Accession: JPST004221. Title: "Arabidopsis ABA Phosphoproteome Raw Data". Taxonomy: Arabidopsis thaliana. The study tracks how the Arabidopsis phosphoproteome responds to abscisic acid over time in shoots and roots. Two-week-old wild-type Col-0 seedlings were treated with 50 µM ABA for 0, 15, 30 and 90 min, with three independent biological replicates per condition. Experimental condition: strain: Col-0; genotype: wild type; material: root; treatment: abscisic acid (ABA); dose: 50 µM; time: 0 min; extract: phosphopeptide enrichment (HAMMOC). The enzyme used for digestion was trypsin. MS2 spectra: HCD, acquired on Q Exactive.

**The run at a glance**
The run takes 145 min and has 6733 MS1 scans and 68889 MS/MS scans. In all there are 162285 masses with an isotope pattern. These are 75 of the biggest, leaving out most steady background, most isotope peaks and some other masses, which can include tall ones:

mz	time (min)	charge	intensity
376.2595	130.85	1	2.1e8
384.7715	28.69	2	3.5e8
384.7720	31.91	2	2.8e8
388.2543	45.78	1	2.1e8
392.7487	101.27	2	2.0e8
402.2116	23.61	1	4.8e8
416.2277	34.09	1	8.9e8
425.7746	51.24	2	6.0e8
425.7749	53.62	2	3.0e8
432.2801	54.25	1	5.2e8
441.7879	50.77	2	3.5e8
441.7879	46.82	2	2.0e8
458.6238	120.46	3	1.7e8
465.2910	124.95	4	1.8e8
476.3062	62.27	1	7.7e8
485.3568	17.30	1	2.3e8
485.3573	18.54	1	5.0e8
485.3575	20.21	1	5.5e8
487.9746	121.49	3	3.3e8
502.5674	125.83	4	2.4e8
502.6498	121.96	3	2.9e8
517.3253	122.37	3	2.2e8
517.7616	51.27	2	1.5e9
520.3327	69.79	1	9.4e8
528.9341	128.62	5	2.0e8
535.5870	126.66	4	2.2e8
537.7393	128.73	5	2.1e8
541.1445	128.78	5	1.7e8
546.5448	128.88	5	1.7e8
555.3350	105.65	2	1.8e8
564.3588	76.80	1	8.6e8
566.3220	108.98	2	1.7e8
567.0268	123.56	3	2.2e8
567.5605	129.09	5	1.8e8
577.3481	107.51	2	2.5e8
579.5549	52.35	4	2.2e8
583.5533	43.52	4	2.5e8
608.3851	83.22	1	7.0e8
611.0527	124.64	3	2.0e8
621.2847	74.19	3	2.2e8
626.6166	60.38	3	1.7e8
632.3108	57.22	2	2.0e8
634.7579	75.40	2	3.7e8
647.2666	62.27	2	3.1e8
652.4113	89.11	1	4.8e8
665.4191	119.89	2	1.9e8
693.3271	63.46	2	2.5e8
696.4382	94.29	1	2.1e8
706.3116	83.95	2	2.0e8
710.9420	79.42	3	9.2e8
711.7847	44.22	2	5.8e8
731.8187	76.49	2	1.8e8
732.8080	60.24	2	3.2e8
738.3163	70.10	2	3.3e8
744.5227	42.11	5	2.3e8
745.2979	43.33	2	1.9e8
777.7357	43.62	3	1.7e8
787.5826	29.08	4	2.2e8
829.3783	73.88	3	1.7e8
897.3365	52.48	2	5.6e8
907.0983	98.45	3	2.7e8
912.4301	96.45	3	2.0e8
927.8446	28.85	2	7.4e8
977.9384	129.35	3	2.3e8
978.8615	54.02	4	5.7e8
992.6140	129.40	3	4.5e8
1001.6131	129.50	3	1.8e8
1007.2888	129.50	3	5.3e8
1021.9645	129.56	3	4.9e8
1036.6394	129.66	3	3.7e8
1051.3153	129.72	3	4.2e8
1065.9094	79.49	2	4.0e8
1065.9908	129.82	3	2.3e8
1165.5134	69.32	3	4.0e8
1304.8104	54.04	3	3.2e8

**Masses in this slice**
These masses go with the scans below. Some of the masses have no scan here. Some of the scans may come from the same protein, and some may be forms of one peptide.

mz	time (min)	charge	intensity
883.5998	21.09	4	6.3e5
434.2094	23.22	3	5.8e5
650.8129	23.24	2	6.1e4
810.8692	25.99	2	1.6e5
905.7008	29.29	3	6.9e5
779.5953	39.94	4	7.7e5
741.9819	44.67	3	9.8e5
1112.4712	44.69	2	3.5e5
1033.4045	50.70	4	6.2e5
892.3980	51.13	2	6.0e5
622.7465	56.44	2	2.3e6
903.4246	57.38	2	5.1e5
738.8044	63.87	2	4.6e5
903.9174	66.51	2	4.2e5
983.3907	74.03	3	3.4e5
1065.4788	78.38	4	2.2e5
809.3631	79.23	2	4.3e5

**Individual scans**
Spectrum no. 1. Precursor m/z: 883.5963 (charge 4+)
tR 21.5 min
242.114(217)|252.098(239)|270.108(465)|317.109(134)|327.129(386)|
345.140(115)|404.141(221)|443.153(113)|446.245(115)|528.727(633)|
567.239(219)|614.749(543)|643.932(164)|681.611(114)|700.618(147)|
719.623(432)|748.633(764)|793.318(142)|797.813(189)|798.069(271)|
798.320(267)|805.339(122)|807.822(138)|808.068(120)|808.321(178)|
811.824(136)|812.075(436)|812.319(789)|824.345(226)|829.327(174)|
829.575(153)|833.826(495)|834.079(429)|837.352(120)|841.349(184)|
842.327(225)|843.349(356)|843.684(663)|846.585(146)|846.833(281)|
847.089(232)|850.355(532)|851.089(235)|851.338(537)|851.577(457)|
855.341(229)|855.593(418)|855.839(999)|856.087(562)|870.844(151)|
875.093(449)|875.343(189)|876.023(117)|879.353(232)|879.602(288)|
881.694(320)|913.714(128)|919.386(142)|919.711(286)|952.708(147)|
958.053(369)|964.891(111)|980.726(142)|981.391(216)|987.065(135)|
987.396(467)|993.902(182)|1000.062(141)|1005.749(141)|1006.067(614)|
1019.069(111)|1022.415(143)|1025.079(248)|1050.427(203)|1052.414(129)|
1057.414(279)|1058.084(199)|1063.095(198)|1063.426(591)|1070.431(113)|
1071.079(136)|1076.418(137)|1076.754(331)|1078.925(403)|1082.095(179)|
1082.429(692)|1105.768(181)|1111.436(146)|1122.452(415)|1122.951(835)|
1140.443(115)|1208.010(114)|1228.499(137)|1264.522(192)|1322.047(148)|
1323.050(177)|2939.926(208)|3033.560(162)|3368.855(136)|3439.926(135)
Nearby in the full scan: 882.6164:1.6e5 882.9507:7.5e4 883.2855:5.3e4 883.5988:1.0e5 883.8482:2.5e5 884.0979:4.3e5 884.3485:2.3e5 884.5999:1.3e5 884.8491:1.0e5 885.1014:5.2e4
Best candidate: not identified

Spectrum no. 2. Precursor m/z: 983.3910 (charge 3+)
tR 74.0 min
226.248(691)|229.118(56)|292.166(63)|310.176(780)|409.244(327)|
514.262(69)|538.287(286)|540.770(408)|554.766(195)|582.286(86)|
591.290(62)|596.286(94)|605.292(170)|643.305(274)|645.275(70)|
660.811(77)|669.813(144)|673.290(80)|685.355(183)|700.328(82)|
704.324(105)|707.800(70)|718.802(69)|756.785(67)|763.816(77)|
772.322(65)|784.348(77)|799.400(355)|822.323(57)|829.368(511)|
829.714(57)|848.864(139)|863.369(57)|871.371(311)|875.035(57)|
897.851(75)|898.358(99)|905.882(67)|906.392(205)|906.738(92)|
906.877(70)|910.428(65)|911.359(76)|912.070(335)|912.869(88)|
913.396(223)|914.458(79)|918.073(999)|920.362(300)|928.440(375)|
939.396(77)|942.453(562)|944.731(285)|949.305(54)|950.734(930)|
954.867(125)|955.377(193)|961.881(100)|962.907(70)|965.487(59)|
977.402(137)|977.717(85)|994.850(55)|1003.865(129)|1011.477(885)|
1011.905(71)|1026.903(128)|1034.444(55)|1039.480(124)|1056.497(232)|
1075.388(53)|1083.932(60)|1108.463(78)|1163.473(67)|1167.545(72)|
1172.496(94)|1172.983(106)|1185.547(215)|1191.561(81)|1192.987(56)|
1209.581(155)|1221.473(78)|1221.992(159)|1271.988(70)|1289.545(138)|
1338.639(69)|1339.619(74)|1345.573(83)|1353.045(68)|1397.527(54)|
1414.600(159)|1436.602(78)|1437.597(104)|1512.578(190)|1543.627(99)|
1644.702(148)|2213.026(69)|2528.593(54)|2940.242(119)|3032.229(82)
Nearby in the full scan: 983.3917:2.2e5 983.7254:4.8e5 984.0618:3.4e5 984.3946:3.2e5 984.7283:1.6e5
Best candidate: VEREEGELS[Phospho]PTES[Phospho]C[Carbamidomethyl]EQENFEVYK
P(correct): 99%
Labelled peaks:
m/z 310.176: y2
m/z 409.244: y3
m/z 538.287: y4
m/z 685.355: y5
m/z 799.400: y6
m/z 928.440: y7
m/z 1056.497: y8
m/z 1185.547: y9
m/z 1345.573: y10
m/z 673.290: y10(2+)
m/z 1512.578: y11
m/z 756.785: y11(2+)
m/z 920.362: y14(2+)
m/z 1003.865: y15(2+)
m/z 229.118: b2
m/z 514.262: b4
m/z 643.305: b5
m/z 700.328: b6
m/z 829.368: b7
m/z 942.453: b8
m/z 1436.602: b12
m/z 718.802: b12(2+)
m/z 1075.388: b17(2+)
m/z 292.166: y2-18
m/z 910.428: y7-18
m/z 1039.480: y8-17
m/z 1414.600: y11-98
m/z 707.800: y11-98(2+)
m/z 1543.627: y12-98
m/z 772.322: y12-98(2+)
m/z 871.371: y14-98(2+)
m/z 911.359: y14-18(2+)
m/z 954.867: y15-98(2+)
m/z 994.850: y15-18(2+)
m/z 1011.477: b9-98
m/z 554.766: b10-98(2+)
m/z 1209.581: b11-98
m/z 1289.545: b11-18
m/z 605.292: b11-98(2+)
m/z 645.275: b11-18(2+)
m/z 669.813: b12-98(2+)
m/z 897.851: b15-98(2+)
m/z 961.881: b16-98(2+)
m/z 1221.473: b20-98(2+)
m/z 914.458: a8
m/z 950.734: p-98(3+)
m/z 977.717: p-17(3+)
m/z 898.358: b15-98(2+) iso1
m/z 955.377: y15-98(2+) iso1
m/z 1437.597: b12 iso1

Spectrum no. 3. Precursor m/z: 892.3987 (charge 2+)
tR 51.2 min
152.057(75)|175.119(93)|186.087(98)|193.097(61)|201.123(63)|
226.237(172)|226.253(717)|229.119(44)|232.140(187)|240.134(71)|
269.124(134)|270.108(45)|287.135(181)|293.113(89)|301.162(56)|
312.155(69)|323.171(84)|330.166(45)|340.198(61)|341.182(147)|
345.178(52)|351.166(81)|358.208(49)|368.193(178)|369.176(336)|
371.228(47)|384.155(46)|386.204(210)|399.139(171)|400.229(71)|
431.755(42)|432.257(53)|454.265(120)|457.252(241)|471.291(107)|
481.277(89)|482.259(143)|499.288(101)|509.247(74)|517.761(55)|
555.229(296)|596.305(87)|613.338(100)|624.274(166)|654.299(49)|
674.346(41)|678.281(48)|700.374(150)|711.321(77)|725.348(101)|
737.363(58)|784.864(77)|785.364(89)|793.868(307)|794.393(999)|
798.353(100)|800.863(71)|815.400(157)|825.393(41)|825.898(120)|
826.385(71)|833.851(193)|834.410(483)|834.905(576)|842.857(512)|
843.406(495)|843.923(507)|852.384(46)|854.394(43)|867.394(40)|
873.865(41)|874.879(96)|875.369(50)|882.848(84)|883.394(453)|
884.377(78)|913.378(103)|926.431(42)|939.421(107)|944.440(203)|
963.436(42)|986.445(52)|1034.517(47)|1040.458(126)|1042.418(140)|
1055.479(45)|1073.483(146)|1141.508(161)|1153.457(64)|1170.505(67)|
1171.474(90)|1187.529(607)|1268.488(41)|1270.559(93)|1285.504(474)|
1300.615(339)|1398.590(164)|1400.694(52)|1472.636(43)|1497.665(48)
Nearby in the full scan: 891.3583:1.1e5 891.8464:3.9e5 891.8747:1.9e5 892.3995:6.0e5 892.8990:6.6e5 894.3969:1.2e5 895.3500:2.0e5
Best candidate: QGTVINEEDSGVGVS[Phospho]GR
P(correct): 99%
Labelled peaks:
m/z 175.119: y1
m/z 232.140: y2
m/z 399.139: y3
m/z 555.229: y5
m/z 654.299: y6
m/z 711.321: y7
m/z 798.353: y8
m/z 913.378: y9
m/z 1042.418: y10
m/z 1171.474: y11
m/z 1285.504: y12
m/z 1398.590: y13
m/z 1497.665: y14
m/z 186.087: b2
m/z 287.135: b3
m/z 386.204: b4
m/z 499.288: b5
m/z 613.338: b6
m/z 986.445: b9
m/z 1073.483: b10
m/z 301.162: y3-98
m/z 400.229: y4-98
m/z 457.252: y5-98
m/z 700.374: y8-98
m/z 815.400: y9-98
m/z 944.440: y10-98
m/z 1153.457: y11-18
m/z 1187.529: y12-98
m/z 1268.488: y12-17
m/z 1300.615: y13-98
m/z 269.124: b3-18
m/z 270.108: b3-17
m/z 368.193: b4-18
m/z 369.176: b4-17
m/z 481.277: b5-18
m/z 482.259: b5-17
m/z 596.305: b6-17
m/z 725.348: b7-17
m/z 854.394: b8-17
m/z 358.208: a4
m/z 471.291: a5
m/z 843.406: p-98(2+)
m/z 883.394: p-18(2+)
m/z 201.123: internal TV
m/z 371.228: internal GTVI

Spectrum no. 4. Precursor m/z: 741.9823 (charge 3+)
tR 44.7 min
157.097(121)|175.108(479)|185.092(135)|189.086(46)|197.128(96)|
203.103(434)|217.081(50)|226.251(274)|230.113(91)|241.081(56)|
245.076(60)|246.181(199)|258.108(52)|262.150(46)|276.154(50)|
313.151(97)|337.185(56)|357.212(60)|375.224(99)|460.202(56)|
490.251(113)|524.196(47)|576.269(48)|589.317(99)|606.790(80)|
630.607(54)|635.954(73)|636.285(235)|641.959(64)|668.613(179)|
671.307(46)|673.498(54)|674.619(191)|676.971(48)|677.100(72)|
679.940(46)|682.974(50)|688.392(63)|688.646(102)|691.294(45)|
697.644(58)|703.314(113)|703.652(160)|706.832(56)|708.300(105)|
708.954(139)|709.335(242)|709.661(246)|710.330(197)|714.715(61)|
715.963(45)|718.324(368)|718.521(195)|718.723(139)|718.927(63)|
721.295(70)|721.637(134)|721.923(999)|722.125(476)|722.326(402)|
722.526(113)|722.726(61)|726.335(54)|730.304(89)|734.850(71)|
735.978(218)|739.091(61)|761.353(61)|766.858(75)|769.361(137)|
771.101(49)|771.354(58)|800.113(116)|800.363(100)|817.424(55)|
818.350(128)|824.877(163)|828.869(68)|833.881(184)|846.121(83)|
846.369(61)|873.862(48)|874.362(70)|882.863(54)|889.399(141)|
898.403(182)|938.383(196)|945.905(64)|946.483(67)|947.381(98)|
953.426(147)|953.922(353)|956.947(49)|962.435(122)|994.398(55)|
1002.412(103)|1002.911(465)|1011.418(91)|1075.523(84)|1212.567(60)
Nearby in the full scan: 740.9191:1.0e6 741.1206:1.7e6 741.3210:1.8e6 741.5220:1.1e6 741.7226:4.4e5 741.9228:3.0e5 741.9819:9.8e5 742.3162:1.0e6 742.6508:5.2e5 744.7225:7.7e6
Best candidate: TTQEES[Phospho]QQHEEEVVDEVK
P(correct): 99%
Labelled peaks:
m/z 246.181: y2
m/z 375.224: y3
m/z 490.251: y4
m/z 589.317: y5
m/z 688.392: y6
m/z 817.424: y7
m/z 946.483: y8
m/z 1075.523: y9
m/z 1212.567: y10
m/z 606.790: y10(2+)
m/z 734.850: y12(2+)
m/z 818.350: y13(2+)
m/z 882.863: y14(2+)
m/z 947.381: y15(2+)
m/z 1011.418: y16(2+)
m/z 674.619: y16(3+)
m/z 708.300: y17(3+)
m/z 203.103: b2
m/z 460.202: b4
m/z 357.212: y3-18
m/z 726.335: y12-17(2+)
m/z 769.361: y13-98(2+)
m/z 833.881: y14-98(2+)
m/z 873.862: y14-18(2+)
m/z 874.362: y14-17(2+)
m/z 898.403: y15-98(2+)
m/z 938.383: y15-18(2+)
m/z 962.435: y16-98(2+)
m/z 1002.412: y16-18(2+)
m/z 1002.911: y16-17(2+)
m/z 185.092: b2-18
m/z 313.151: b3-18
m/z 175.108: a2
m/z 709.335: p-98(3+)
m/z 735.978: p-18(3+)

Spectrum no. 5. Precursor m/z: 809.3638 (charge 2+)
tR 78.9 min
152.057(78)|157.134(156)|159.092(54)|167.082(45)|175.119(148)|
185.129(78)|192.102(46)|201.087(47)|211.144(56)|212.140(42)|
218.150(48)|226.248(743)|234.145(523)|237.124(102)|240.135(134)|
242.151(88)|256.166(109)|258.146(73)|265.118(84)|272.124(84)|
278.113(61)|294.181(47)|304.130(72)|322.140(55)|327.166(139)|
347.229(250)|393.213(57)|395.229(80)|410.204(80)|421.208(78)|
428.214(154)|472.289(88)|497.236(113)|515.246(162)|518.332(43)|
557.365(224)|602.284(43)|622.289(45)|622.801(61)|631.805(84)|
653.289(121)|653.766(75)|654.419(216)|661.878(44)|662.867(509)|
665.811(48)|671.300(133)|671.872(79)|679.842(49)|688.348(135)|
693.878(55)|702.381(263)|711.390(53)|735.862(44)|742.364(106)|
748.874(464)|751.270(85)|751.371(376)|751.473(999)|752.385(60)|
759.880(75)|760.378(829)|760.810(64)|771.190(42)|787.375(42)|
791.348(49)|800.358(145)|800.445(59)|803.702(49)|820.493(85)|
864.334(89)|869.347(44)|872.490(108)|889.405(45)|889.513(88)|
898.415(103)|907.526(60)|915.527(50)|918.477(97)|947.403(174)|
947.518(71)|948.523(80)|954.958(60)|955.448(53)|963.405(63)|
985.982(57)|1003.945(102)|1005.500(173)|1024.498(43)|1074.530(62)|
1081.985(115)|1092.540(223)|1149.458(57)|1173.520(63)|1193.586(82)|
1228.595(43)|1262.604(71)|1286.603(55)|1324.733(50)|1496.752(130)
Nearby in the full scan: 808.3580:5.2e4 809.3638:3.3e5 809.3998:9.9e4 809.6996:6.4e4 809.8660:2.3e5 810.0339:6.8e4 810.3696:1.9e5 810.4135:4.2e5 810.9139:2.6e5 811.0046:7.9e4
Best candidate: GSLS[Phospho]TSSS[Phospho]PPPLLSK
P(correct): 95%
Labelled peaks:
m/z 234.145: y2
m/z 347.229: y3
m/z 557.365: y5
m/z 654.419: y6
m/z 751.473: y7
m/z 918.477: y8
m/z 1005.500: y9
m/z 1092.540: y10
m/z 1193.586: y11
m/z 258.146: b3
m/z 820.493: y8-98
m/z 907.526: y9-98
m/z 1074.530: y10-18
m/z 1262.604: y12-98
m/z 631.805: y12-98(2+)
m/z 688.348: y13-98(2+)
m/z 240.135: b3-18
m/z 327.166: b4-98
m/z 428.214: b5-98
m/z 515.246: b6-98
m/z 602.284: b7-98
m/z 1173.520: b12-98
m/z 1286.603: b13-98
m/z 760.378: p-98(2+)
m/z 800.358: p-18(2+)
m/z 211.144: internal PL
m/z 518.332: internal PPPLL

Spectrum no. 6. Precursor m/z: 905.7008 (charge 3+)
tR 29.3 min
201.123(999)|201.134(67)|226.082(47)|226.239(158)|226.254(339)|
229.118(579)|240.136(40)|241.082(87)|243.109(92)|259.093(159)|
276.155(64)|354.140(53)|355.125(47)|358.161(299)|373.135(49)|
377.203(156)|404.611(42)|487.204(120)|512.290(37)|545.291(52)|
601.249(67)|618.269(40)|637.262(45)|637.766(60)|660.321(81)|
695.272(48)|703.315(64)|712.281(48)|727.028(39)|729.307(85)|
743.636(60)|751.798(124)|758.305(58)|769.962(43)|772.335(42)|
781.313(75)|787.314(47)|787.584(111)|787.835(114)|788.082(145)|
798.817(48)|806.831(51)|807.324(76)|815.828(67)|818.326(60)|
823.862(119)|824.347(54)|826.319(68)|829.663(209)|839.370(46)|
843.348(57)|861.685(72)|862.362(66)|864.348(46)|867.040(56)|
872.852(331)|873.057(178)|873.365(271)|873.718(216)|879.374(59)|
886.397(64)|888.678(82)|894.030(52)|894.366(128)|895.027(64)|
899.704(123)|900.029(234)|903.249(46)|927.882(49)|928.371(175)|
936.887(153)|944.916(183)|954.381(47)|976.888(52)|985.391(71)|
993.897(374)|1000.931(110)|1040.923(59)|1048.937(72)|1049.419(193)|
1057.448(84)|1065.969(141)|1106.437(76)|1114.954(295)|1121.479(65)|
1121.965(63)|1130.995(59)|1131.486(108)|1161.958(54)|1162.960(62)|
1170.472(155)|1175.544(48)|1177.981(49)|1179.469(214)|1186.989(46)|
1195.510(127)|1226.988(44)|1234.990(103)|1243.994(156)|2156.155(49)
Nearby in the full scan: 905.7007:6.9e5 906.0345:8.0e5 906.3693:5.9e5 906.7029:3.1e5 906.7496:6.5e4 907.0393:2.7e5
Best candidate: DLEENQNQNQNDEEEKDS[Phospho]VTEK
P(correct): 98%
Labelled peaks:
m/z 276.155: y2
m/z 377.203: y3
m/z 758.305: y6
m/z 886.397: y7
m/z 637.262: y10(2+)
m/z 751.798: y12(2+)
m/z 815.828: y13(2+)
m/z 872.852: y14(2+)
m/z 936.887: y15(2+)
m/z 993.897: y16(2+)
m/z 1114.954: y18(2+)
m/z 1179.469: y19(2+)
m/z 1243.994: y20(2+)
m/z 829.663: y20(3+)
m/z 229.118: b2
m/z 358.161: b3
m/z 487.204: b4
m/z 601.249: b5
m/z 729.307: b6
m/z 843.348: b7
m/z 545.291: y5-98
m/z 660.321: y6-98
m/z 1175.544: y10-98
m/z 806.831: y13-18(2+)
m/z 807.324: y13-17(2+)
m/z 823.862: y14-98(2+)
m/z 927.882: y15-18(2+)
m/z 928.371: y15-17(2+)
m/z 944.916: y16-98(2+)
m/z 985.391: y16-17(2+)
m/z 1048.937: y17-18(2+)
m/z 1049.419: y17-17(2+)
m/z 1065.969: y18-98(2+)
m/z 1106.437: y18-17(2+)
m/z 1170.472: y19-18(2+)
m/z 1234.990: y20-18(2+)
m/z 712.281: b6-17
m/z 826.319: b7-17
m/z 954.381: b8-17
m/z 1195.510: b10-18
m/z 201.123: a2
m/z 899.704: p-18(3+)
m/z 900.029: p-17(3+)
m/z 241.082: internal EE-18
m/z 243.109: internal NQ
m/z 259.093: internal EE
m/z 355.125: internal EEN-18
m/z 373.135: internal EEN
m/z 637.766: y10(2+) iso1

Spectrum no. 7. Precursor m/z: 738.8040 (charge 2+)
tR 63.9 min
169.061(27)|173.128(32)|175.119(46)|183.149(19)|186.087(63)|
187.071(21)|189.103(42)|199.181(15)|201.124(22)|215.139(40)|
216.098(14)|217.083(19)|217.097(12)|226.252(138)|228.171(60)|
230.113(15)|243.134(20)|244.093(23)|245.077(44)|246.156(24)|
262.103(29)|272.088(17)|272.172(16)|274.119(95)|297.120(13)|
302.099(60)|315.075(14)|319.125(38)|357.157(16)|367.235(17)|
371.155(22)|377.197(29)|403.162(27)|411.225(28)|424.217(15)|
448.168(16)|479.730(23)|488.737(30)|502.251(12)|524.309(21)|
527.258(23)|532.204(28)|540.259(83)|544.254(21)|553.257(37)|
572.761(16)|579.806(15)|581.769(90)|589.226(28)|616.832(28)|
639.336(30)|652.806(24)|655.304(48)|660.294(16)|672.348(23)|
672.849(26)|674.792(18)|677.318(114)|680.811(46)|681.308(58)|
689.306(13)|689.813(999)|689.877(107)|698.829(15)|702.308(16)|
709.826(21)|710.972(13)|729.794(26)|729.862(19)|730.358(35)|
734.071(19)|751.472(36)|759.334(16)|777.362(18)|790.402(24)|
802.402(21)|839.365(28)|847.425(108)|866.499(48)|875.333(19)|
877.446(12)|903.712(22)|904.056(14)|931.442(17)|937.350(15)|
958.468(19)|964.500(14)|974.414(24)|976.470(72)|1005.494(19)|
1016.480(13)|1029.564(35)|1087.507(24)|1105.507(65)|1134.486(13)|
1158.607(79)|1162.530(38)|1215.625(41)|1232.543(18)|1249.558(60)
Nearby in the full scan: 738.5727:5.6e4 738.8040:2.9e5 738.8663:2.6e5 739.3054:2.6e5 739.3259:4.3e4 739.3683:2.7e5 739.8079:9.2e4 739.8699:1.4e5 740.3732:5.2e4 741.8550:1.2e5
Best candidate: S[Phospho]FGEEGLHYMAR
P(correct): 99%
Labelled peaks:
m/z 175.119: y1
m/z 246.156: y2
m/z 377.197: y3
m/z 540.259: y4
m/z 677.318: y5
m/z 790.402: y6
m/z 847.425: y7
m/z 424.217: y7(2+)
m/z 976.470: y8
m/z 488.737: y8(2+)
m/z 1105.507: y9
m/z 553.257: y9(2+)
m/z 1162.530: y10
m/z 581.769: y10(2+)
m/z 655.304: y11(2+)
m/z 315.075: b2
m/z 937.350: b8
m/z 660.294: y5-17
m/z 479.730: y8-18(2+)
m/z 1087.507: y9-18
m/z 544.254: y9-18(2+)
m/z 572.761: y10-18(2+)
m/z 217.097: b2-98
m/z 274.119: b3-98
m/z 403.162: b4-98
m/z 532.204: b5-98
m/z 589.226: b6-98
m/z 702.308: b7-98
m/z 839.365: b8-98
m/z 689.813: p-98(2+)
m/z 729.794: p-18(2+)
m/z 169.061: internal GE-18
m/z 187.071: internal GE

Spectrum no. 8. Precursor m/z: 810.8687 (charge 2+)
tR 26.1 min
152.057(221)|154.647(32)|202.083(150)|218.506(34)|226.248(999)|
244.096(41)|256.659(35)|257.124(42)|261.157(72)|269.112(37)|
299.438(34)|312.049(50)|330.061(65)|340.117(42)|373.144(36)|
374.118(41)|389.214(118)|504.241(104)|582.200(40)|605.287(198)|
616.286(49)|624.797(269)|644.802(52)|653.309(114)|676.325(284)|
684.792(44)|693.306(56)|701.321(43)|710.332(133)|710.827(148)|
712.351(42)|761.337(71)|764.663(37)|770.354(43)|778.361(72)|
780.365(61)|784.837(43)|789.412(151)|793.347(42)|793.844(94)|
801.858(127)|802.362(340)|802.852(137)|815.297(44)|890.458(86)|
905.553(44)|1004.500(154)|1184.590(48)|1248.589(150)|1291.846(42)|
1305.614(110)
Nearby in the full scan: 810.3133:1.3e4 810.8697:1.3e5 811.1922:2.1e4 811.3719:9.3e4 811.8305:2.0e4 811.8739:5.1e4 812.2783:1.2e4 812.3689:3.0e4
Best candidate: SNNGPM[Oxidation]NTLATDGANK
P(correct): 99%
Labelled peaks:
m/z 261.157: y2
m/z 389.214: y4
m/z 504.241: y5
m/z 605.287: y6
m/z 676.325: y7
m/z 789.412: y8
m/z 890.458: y9
m/z 1004.500: y10
m/z 1248.589: y12
m/z 624.797: y12(2+)
m/z 1305.614: y13
m/z 653.309: y13(2+)
m/z 710.332: y14(2+)
m/z 202.083: b2
m/z 373.144: b4
m/z 1184.590: y12-64
m/z 616.286: y12-17(2+)
m/z 644.802: y13-17(2+)
m/z 701.321: y14-18(2+)
m/z 815.297: b8-17
m/z 801.858: p-18(2+)
m/z 802.362: p-17(2+)

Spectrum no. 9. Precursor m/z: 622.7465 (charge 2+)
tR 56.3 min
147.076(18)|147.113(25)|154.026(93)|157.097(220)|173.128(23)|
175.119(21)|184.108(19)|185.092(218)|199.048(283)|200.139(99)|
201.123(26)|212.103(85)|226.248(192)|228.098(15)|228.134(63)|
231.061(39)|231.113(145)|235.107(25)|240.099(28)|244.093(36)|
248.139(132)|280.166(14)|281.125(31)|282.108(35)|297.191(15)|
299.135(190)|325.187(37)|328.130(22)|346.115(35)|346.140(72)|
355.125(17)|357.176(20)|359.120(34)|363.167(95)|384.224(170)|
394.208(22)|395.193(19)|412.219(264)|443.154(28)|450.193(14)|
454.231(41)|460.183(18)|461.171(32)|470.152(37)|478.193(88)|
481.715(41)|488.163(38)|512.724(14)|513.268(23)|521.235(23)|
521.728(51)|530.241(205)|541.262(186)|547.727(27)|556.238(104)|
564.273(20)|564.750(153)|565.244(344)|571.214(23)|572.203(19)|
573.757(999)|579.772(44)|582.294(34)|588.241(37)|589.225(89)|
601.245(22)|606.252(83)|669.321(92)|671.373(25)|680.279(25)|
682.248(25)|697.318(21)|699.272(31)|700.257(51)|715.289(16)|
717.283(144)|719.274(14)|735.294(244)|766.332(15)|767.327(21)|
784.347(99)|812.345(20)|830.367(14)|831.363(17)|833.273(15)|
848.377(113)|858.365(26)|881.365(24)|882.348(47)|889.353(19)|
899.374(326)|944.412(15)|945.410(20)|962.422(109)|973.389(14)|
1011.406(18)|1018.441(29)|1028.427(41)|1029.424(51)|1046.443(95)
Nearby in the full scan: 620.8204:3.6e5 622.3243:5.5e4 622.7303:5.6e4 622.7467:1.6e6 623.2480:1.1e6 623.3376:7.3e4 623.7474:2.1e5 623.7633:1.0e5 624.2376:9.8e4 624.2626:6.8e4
Best candidate: ESDEEVMM[Oxidation]MK
P(correct): 10%
Alternatives: ESDEEVMMM[Oxidation]K, probability 10%; ESDEEVM[Oxidation]MMK, probability 10%
Positional isomers that this scan does not fully resolve.
Labelled peaks (top candidate):
m/z 147.113: y1
m/z 556.238: y4
m/z 784.347: y6
m/z 1028.427: y8
m/z 766.332: y6-18
m/z 767.327: y6-17
m/z 1029.424: y8 iso1

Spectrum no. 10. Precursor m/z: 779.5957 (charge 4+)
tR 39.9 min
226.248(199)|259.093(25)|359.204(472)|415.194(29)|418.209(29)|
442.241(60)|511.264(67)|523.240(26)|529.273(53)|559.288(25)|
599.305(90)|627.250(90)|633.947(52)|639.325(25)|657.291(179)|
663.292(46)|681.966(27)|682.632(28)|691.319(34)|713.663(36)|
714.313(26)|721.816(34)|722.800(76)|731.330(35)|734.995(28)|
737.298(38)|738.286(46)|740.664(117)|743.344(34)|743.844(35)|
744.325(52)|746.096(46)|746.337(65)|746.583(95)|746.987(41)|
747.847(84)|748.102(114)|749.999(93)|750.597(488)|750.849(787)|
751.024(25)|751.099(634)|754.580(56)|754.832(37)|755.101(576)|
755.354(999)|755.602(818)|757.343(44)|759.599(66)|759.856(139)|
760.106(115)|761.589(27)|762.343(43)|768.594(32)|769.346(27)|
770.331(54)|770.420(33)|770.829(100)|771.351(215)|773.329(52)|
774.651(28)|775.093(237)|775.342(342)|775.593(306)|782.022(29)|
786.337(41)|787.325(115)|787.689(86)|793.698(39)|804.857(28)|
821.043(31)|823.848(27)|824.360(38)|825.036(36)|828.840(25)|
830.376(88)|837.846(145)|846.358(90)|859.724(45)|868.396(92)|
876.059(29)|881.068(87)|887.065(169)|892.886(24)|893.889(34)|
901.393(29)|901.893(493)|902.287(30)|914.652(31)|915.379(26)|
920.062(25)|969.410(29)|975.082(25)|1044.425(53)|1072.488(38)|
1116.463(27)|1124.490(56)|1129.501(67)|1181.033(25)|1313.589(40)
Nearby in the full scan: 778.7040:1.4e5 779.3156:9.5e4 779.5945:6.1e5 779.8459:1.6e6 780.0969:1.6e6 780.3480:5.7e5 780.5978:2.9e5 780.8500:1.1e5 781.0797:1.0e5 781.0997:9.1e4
Best candidate: REEGGQEEEERDETKPSGGFLQST[Phospho]PSR
P(correct): 90%
Alternatives: REEGGQEEEERDETKPSGGFLQS[Phospho]TPSR, probability 5%
Positional isomers that this scan does not fully resolve.
Labelled peaks (top candidate):
m/z 359.204: y3
m/z 627.250: y5
m/z 868.396: y7
m/z 1072.488: y9
m/z 1129.501: y10
m/z 1313.589: y12
m/z 691.319: y18(3+)
m/z 415.194: b3
m/z 657.291: b6
m/z 786.337: b7
m/z 915.379: b8
m/z 1044.425: b9
m/z 722.800: b12(2+)
m/z 787.325: b13(2+)
m/z 837.846: b14(2+)
m/z 901.893: b15(2+)
m/z 633.947: b16(3+)
m/z 681.966: b18(3+)
m/z 1124.490: b20(2+)
m/z 749.999: b20(3+)
m/z 1181.033: b21(2+)
m/z 787.689: b21(3+)
m/z 830.376: b22(3+)
m/z 442.241: y4-98
m/z 529.273: y5-98
m/z 737.298: y6-18
m/z 738.286: y6-17
m/z 770.420: y7-98
m/z 828.840: b14-18(2+)
m/z 892.886: b15-18(2+)
m/z 755.101: p-98(4+)
m/z 775.093: p-18(4+)
m/z 775.342: p-17(4+)
m/z 559.288: internal PSGGFL
m/z 755.354: p-98(4+) iso1
m/z 755.602: p-98(4+) iso2
m/z 775.593: p-17(4+) iso1

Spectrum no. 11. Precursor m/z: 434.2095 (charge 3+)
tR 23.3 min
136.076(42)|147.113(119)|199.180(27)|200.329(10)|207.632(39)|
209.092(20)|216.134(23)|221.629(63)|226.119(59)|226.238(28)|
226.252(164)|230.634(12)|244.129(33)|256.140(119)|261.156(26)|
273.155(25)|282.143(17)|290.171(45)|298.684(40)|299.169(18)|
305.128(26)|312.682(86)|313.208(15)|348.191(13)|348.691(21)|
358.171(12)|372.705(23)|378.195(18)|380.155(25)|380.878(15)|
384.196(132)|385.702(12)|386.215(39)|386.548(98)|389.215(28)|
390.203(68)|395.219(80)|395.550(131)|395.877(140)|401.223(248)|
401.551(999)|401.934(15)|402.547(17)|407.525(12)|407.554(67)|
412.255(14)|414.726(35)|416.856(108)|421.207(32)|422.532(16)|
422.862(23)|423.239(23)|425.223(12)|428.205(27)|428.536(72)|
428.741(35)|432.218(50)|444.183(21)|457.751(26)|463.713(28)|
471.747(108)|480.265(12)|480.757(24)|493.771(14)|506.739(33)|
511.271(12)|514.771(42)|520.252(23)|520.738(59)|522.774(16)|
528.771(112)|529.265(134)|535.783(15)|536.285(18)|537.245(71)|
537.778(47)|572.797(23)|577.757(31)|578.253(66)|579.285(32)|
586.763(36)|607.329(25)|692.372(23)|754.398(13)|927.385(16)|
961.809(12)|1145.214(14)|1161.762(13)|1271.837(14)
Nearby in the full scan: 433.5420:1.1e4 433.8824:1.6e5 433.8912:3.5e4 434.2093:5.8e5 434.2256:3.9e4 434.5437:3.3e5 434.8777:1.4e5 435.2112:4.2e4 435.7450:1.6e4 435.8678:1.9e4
Best candidate: RRES[Phospho]LFGNNK
P(correct): 99%
Labelled peaks:
m/z 147.113: y1
m/z 261.156: y2
m/z 432.218: y4
m/z 579.285: y5
m/z 692.372: y6
m/z 313.208: b2
m/z 221.629: b3(2+)
m/z 305.128: b4(2+)
m/z 463.713: b7(2+)
m/z 520.738: b8(2+)
m/z 577.757: b9(2+)
m/z 244.129: y2-17
m/z 358.171: y3-17
m/z 425.223: b3-17
m/z 511.271: b4-98
m/z 256.140: b4-98(2+)
m/z 312.682: b5-98(2+)
m/z 386.215: b6-98(2+)
m/z 414.726: b7-98(2+)
m/z 471.747: b8-98(2+)
m/z 528.771: b9-98(2+)
m/z 401.551: p-98(3+)
m/z 428.205: p-18(3+)
m/z 428.536: p-17(3+)

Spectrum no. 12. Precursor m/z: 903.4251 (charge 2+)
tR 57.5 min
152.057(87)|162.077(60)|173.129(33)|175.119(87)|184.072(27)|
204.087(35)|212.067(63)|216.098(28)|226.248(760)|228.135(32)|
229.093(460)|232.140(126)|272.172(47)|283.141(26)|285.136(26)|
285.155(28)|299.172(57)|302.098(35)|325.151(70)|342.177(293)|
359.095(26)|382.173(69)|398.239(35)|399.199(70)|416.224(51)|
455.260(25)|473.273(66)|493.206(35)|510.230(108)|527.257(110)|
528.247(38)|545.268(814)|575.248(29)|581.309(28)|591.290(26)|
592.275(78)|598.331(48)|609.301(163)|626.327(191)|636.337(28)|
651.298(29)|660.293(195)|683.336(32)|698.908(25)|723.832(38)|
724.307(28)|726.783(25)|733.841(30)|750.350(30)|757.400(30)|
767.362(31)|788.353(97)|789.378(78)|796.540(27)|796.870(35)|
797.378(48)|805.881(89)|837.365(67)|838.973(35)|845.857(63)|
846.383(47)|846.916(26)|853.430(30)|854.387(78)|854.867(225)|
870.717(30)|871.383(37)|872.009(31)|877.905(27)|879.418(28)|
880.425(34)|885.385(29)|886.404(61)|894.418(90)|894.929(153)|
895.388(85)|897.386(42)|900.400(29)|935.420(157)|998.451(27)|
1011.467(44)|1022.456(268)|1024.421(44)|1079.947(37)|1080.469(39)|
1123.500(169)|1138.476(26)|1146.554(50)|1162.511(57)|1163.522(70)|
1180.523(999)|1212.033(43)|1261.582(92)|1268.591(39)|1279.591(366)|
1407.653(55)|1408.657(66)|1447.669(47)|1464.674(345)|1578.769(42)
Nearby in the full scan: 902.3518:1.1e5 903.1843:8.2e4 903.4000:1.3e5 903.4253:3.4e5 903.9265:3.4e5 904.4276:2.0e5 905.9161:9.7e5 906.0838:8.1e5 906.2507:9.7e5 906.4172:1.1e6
Best candidate: NNLGQVGTSFQDPSEGR
P(correct): 99%
Labelled peaks:
m/z 175.119: y1
m/z 232.140: y2
m/z 545.268: y5
m/z 660.293: y6
m/z 788.353: y7
m/z 935.420: y8
m/z 1022.456: y9
m/z 1123.500: y10
m/z 1180.523: y11
m/z 1279.591: y12
m/z 1407.653: y13
m/z 1464.674: y14
m/z 789.378: y15(2+)
m/z 229.093: b2
m/z 342.177: b3
m/z 399.199: b4
m/z 527.257: b5
m/z 626.327: b6
m/z 1146.554: b11
m/z 1261.582: b12
m/z 528.247: y5-17
m/z 1162.511: y11-18
m/z 723.832: y14-18(2+)
m/z 212.067: b2-17
m/z 325.151: b3-17
m/z 382.173: b4-17
m/z 510.230: b5-17
m/z 609.301: b6-17
m/z 767.362: b8-17
m/z 598.331: a6
m/z 894.418: p-18(2+)
m/z 228.135: internal NL
m/z 285.155: internal NLG
m/z 299.172: internal LGQ
m/z 398.239: internal LGQV
m/z 1163.522: y11-18 iso1
m/z 1408.657: y13 iso1

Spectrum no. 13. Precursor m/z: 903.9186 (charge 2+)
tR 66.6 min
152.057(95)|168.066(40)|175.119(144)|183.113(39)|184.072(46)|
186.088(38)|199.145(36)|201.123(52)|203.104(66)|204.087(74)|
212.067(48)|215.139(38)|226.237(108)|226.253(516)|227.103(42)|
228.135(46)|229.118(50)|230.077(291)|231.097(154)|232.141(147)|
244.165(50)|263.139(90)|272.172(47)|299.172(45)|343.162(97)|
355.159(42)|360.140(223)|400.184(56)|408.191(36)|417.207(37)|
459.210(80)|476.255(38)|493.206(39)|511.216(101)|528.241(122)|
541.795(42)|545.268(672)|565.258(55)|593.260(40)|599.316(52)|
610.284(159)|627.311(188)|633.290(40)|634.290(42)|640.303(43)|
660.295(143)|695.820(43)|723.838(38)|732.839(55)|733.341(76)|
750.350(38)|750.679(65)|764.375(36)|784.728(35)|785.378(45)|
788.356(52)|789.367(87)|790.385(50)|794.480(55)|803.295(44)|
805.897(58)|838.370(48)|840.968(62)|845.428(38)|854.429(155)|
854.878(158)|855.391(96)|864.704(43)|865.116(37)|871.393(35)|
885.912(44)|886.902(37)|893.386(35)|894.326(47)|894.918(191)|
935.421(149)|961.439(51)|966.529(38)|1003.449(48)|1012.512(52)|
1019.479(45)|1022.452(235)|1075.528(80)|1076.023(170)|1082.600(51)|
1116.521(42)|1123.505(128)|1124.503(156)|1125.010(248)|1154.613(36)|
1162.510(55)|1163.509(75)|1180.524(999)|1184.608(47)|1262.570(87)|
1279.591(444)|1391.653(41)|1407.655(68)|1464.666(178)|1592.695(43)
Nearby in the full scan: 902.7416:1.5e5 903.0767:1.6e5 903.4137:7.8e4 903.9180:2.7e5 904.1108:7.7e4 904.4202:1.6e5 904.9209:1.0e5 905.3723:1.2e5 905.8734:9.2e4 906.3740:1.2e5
Relative to scan 12, the neutral mass is about 0.99 Da heavier. The peaks in common include that scan's y7, y8, y9, y10, y11, y12, y13 and y14. Moved by the same mass: scan 12's b2 to 230.077, b3 to 343.162, b4 to 400.184, b5 to 528.241, b6 to 627.311.
Best candidate: NN[Deamidated]LGQVGTSFQDPSEGR
P(correct): 80%
Alternatives: N[Deamidated]NLGQVGTSFQDPSEGR, probability 20%
Positional isomers that this scan does not fully resolve.
Labelled peaks (top candidate):
m/z 175.119: y1
m/z 232.141: y2
m/z 545.268: y5
m/z 660.295: y6
m/z 788.356: y7
m/z 935.421: y8
m/z 1022.452: y9
m/z 1123.505: y10
m/z 1180.524: y11
m/z 1279.591: y12
m/z 640.303: y12(2+)
m/z 1407.655: y13
m/z 1464.666: y14
m/z 732.839: y14(2+)
m/z 230.077: b2
m/z 343.162: b3
m/z 400.184: b4
m/z 528.241: b5
m/z 627.311: b6
m/z 785.378: b8
m/z 1019.479: b10
m/z 1262.570: b12
m/z 459.210: y8-18(2+)
m/z 1162.510: y11-18
m/z 695.820: y13-17(2+)
m/z 723.838: y14-18(2+)
m/z 212.067: b2-18
m/z 511.216: b5-17
m/z 610.284: b6-17
m/z 855.391: b9-17
m/z 599.316: a6
m/z 894.918: p-18(2+)
m/z 186.088: internal GQ
m/z 201.123: internal N[Deamidated]L-28
m/z 228.135: internal QV
m/z 229.118: internal N[Deamidated]L
m/z 299.172: internal LGQ
m/z 733.341: y14(2+) iso1
m/z 1124.503: y10 iso1
m/z 1163.509: y11-18 iso1

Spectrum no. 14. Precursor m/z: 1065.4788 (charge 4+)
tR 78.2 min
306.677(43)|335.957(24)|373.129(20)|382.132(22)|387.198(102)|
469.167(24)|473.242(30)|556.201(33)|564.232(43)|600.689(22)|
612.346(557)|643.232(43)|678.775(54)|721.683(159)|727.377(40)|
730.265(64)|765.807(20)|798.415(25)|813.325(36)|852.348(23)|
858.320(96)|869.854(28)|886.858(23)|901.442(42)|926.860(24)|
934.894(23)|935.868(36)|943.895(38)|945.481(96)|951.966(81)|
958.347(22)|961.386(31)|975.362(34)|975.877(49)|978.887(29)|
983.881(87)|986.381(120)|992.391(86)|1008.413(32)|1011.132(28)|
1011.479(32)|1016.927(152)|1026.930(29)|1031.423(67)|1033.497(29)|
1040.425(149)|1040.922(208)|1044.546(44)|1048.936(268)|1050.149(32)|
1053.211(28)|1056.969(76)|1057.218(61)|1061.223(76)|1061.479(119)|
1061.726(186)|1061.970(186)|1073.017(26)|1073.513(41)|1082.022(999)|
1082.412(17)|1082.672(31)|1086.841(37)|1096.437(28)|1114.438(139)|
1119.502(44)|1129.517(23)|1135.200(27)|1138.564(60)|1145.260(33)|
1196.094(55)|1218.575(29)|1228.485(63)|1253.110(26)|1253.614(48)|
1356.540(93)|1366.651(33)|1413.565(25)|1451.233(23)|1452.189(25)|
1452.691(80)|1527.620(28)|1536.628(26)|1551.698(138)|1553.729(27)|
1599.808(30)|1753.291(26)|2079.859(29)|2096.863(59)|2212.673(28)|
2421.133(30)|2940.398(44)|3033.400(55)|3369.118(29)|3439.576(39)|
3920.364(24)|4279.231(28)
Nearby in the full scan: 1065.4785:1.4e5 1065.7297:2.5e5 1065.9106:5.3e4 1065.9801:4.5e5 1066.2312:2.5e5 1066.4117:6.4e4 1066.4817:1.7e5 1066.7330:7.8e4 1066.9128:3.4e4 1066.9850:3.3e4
Best candidate: HEDSSSSQQQNQGNNNNNIPYTSDAEQNLVFADPKPDR
P(correct): 99%
Labelled peaks:
m/z 387.198: y3
m/z 612.346: y5
m/z 306.677: y5(2+)
m/z 727.377: y6
m/z 798.415: y7
m/z 945.481: y8
m/z 473.242: y8(2+)
m/z 1044.546: y9
m/z 1599.808: y14
m/z 901.442: y16(2+)
m/z 951.966: y17(2+)
m/z 1033.497: y18(2+)
m/z 1082.022: y19(2+)
m/z 721.683: y19(3+)
m/z 1138.564: y20(2+)
m/z 1366.651: y24(2+)
m/z 1452.189: y26(2+)
m/z 382.132: b3
m/z 469.167: b4
m/z 556.201: b5
m/z 643.232: b6
m/z 730.265: b7
m/z 858.320: b8
m/z 986.381: b9
m/z 1114.438: b10
m/z 1228.485: b11
m/z 1356.540: b12
m/z 678.775: b12(2+)
m/z 1413.565: b13
m/z 1527.620: b14
m/z 992.391: b18(2+)
m/z 2096.863: b19
m/z 1048.936: b19(2+)
m/z 1073.017: y19-18(2+)
m/z 1073.513: y19-17(2+)
m/z 1096.437: b10-18
m/z 926.860: b17-17(2+)
m/z 983.881: b18-17(2+)
m/z 1040.425: b19-17(2+)
m/z 1061.223: p-17(4+)
m/z 564.232: internal PYTSD
m/z 1040.922: b19-17(2+) iso1
m/z 1061.479: p-17(4+) iso1
m/z 1061.726: p-17(4+) iso2
m/z 1061.970: p-17(4+) iso3
m/z 1452.691: y26(2+) iso1

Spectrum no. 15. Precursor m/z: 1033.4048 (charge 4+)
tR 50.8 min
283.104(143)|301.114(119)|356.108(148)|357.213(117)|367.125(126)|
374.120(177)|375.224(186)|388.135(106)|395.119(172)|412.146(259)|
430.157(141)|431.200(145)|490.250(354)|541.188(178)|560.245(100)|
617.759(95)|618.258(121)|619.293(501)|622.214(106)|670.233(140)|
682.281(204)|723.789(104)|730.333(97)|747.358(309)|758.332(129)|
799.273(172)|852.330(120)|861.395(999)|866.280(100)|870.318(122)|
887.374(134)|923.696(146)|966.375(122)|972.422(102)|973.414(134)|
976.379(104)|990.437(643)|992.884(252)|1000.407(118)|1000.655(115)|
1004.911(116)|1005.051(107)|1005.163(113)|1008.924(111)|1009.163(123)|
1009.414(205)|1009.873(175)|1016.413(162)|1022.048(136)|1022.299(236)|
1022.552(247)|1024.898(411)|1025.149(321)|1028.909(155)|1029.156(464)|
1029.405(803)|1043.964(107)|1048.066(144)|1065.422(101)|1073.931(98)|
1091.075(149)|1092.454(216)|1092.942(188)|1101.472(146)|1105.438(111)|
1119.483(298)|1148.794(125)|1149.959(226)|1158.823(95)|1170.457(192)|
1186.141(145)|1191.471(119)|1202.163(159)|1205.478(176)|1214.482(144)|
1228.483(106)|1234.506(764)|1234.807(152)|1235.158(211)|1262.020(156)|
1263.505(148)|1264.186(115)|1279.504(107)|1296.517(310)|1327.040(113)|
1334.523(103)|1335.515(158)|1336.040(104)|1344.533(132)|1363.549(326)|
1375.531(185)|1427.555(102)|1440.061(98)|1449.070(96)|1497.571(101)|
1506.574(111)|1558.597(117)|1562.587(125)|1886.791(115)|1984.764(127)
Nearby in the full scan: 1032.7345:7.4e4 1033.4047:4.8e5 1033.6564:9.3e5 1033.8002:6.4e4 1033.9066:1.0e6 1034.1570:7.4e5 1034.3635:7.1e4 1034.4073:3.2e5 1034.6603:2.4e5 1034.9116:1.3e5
Best candidate: ENGEEEEAKGDQEEEEDAKPDS[Phospho]LEEDEENQEDEVK
P(correct): 99%
Labelled peaks:
m/z 375.224: y3
m/z 490.250: y4
m/z 619.293: y5
m/z 747.358: y6
m/z 861.395: y7
m/z 431.200: y7(2+)
m/z 990.437: y8
m/z 1119.483: y9
m/z 560.245: y9(2+)
m/z 1234.506: y10
m/z 617.759: y10(2+)
m/z 1363.549: y11
m/z 682.281: y11(2+)
m/z 1984.764: y16
m/z 992.884: y16(2+)
m/z 1092.454: y18(2+)
m/z 1149.959: y19(2+)
m/z 1214.482: y20(2+)
m/z 1105.438: y28(3+)
m/z 1191.471: y30(3+)
m/z 1296.517: y33(3+)
m/z 1334.523: y34(3+)
m/z 301.114: b3
m/z 430.157: b4
m/z 1016.413: b9
m/z 852.330: b15(2+)
m/z 1009.873: b18(2+)
m/z 1073.931: b19(2+)
m/z 1449.070: b25(2+)
m/z 966.375: b25(3+)
m/z 1506.574: b26(2+)
m/z 357.213: y3-18
m/z 730.333: y6-17
m/z 972.422: y8-18
m/z 973.414: y8-17
m/z 1101.472: y9-18
m/z 1886.791: y16-98
m/z 1205.478: y20-18(2+)
m/z 283.104: b3-18
m/z 412.146: b4-18
m/z 541.188: b5-18
m/z 670.233: b6-18
m/z 799.273: b7-18
m/z 870.318: b8-18
m/z 1170.457: b11-18
m/z 1427.555: b13-18
m/z 1065.422: b19-17(2+)
m/z 1375.531: b24-18(2+)
m/z 1440.061: b25-18(2+)
m/z 1497.571: b26-18(2+)
m/z 1562.587: b27-17(2+)
m/z 1008.924: p-98(4+)
m/z 1028.909: p-18(4+)
m/z 1029.156: p-17(4+)
m/z 356.108: internal EED-18
m/z 374.120: internal EED
m/z 388.135: internal EEE
m/z 622.214: internal PDS[Phospho]LE
m/z 618.258: y10(2+) iso1
m/z 1029.405: p-17(4+) iso1

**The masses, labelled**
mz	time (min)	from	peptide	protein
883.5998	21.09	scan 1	unlabelled	-
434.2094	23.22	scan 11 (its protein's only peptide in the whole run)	RRES[Phospho]LFGNNK	At1g75140 (rests on one peptide)
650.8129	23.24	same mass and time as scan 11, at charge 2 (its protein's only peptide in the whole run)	RRES[Phospho]LFGNNK	At1g75140 (rests on one peptide)
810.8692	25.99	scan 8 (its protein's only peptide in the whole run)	SNNGPM[Oxidation]NTLATDGANK	FLA1 (rests on one peptide)
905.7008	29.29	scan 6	DLEENQNQNQNDEEEKDS[Phospho]VTEK	TRAF1B
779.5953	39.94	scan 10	REEGGQEEEERDETKPSGGFLQST[Phospho]PSR (site uncertain)	At3g26490
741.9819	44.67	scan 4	TTQEES[Phospho]QQHEEEVVDEVK	HIT4
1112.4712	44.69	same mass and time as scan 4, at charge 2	TTQEES[Phospho]QQHEEEVVDEVK	HIT4
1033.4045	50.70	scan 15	ENGEEEEAKGDQEEEEDAKPDS[Phospho]LEEDEENQEDEVK	HIT4
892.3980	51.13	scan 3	QGTVINEEDSGVGVS[Phospho]GR	PUX11
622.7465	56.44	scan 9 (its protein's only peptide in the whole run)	ESDEEVMM[Oxidation]MK (only a guess)	BEL1, if the peptide is right (rests on one peptide)
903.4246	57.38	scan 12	NNLGQVGTSFQDPSEGR	PUX11
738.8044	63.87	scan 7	S[Phospho]FGEEGLHYMAR	TRAF1B
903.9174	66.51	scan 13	NN[Deamidated]LGQVGTSFQDPSEGR (site uncertain)	PUX11
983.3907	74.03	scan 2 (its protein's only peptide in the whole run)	VEREEGELS[Phospho]PTES[Phospho]C[Carbamidomethyl]EQENFEVYK	SNL5 (rests on one peptide)
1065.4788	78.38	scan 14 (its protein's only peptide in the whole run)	HEDSSSSQQQNQGNNNNNIPYTSDAEQNLVFADPKPDR	BLH3 (rests on one peptide)
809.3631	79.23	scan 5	GSLS[Phospho]TSSS[Phospho]PPPLLSK	At3g26490

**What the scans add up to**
- Scans 3, 12 and 13: 2 peptides of Plant UBX domain-containing protein 11 (PUX11, Q9ZW74). These scans cover residues 266-282 and 460-476 of its 531 residues.
- Scans 4 and 15: 2 peptides of Protein HEAT INTOLERANT 4 (HIT4, A2RVJ8). These scans cover residues 34-86 of its 434 residues.
- Scans 5 and 10: 2 peptides of BTB/POZ domain-containing protein At3g26490 (At3g26490, Q9LIM6). These scans cover residues 392-406 and 533-559 of its 588 residues.
- Scans 6 and 7: 2 peptides of TNF receptor-associated factor homolog 1b (TRAF1B, A8MQL1). These scans cover residues 486-507 and 1001-1012 of its 1082 residues.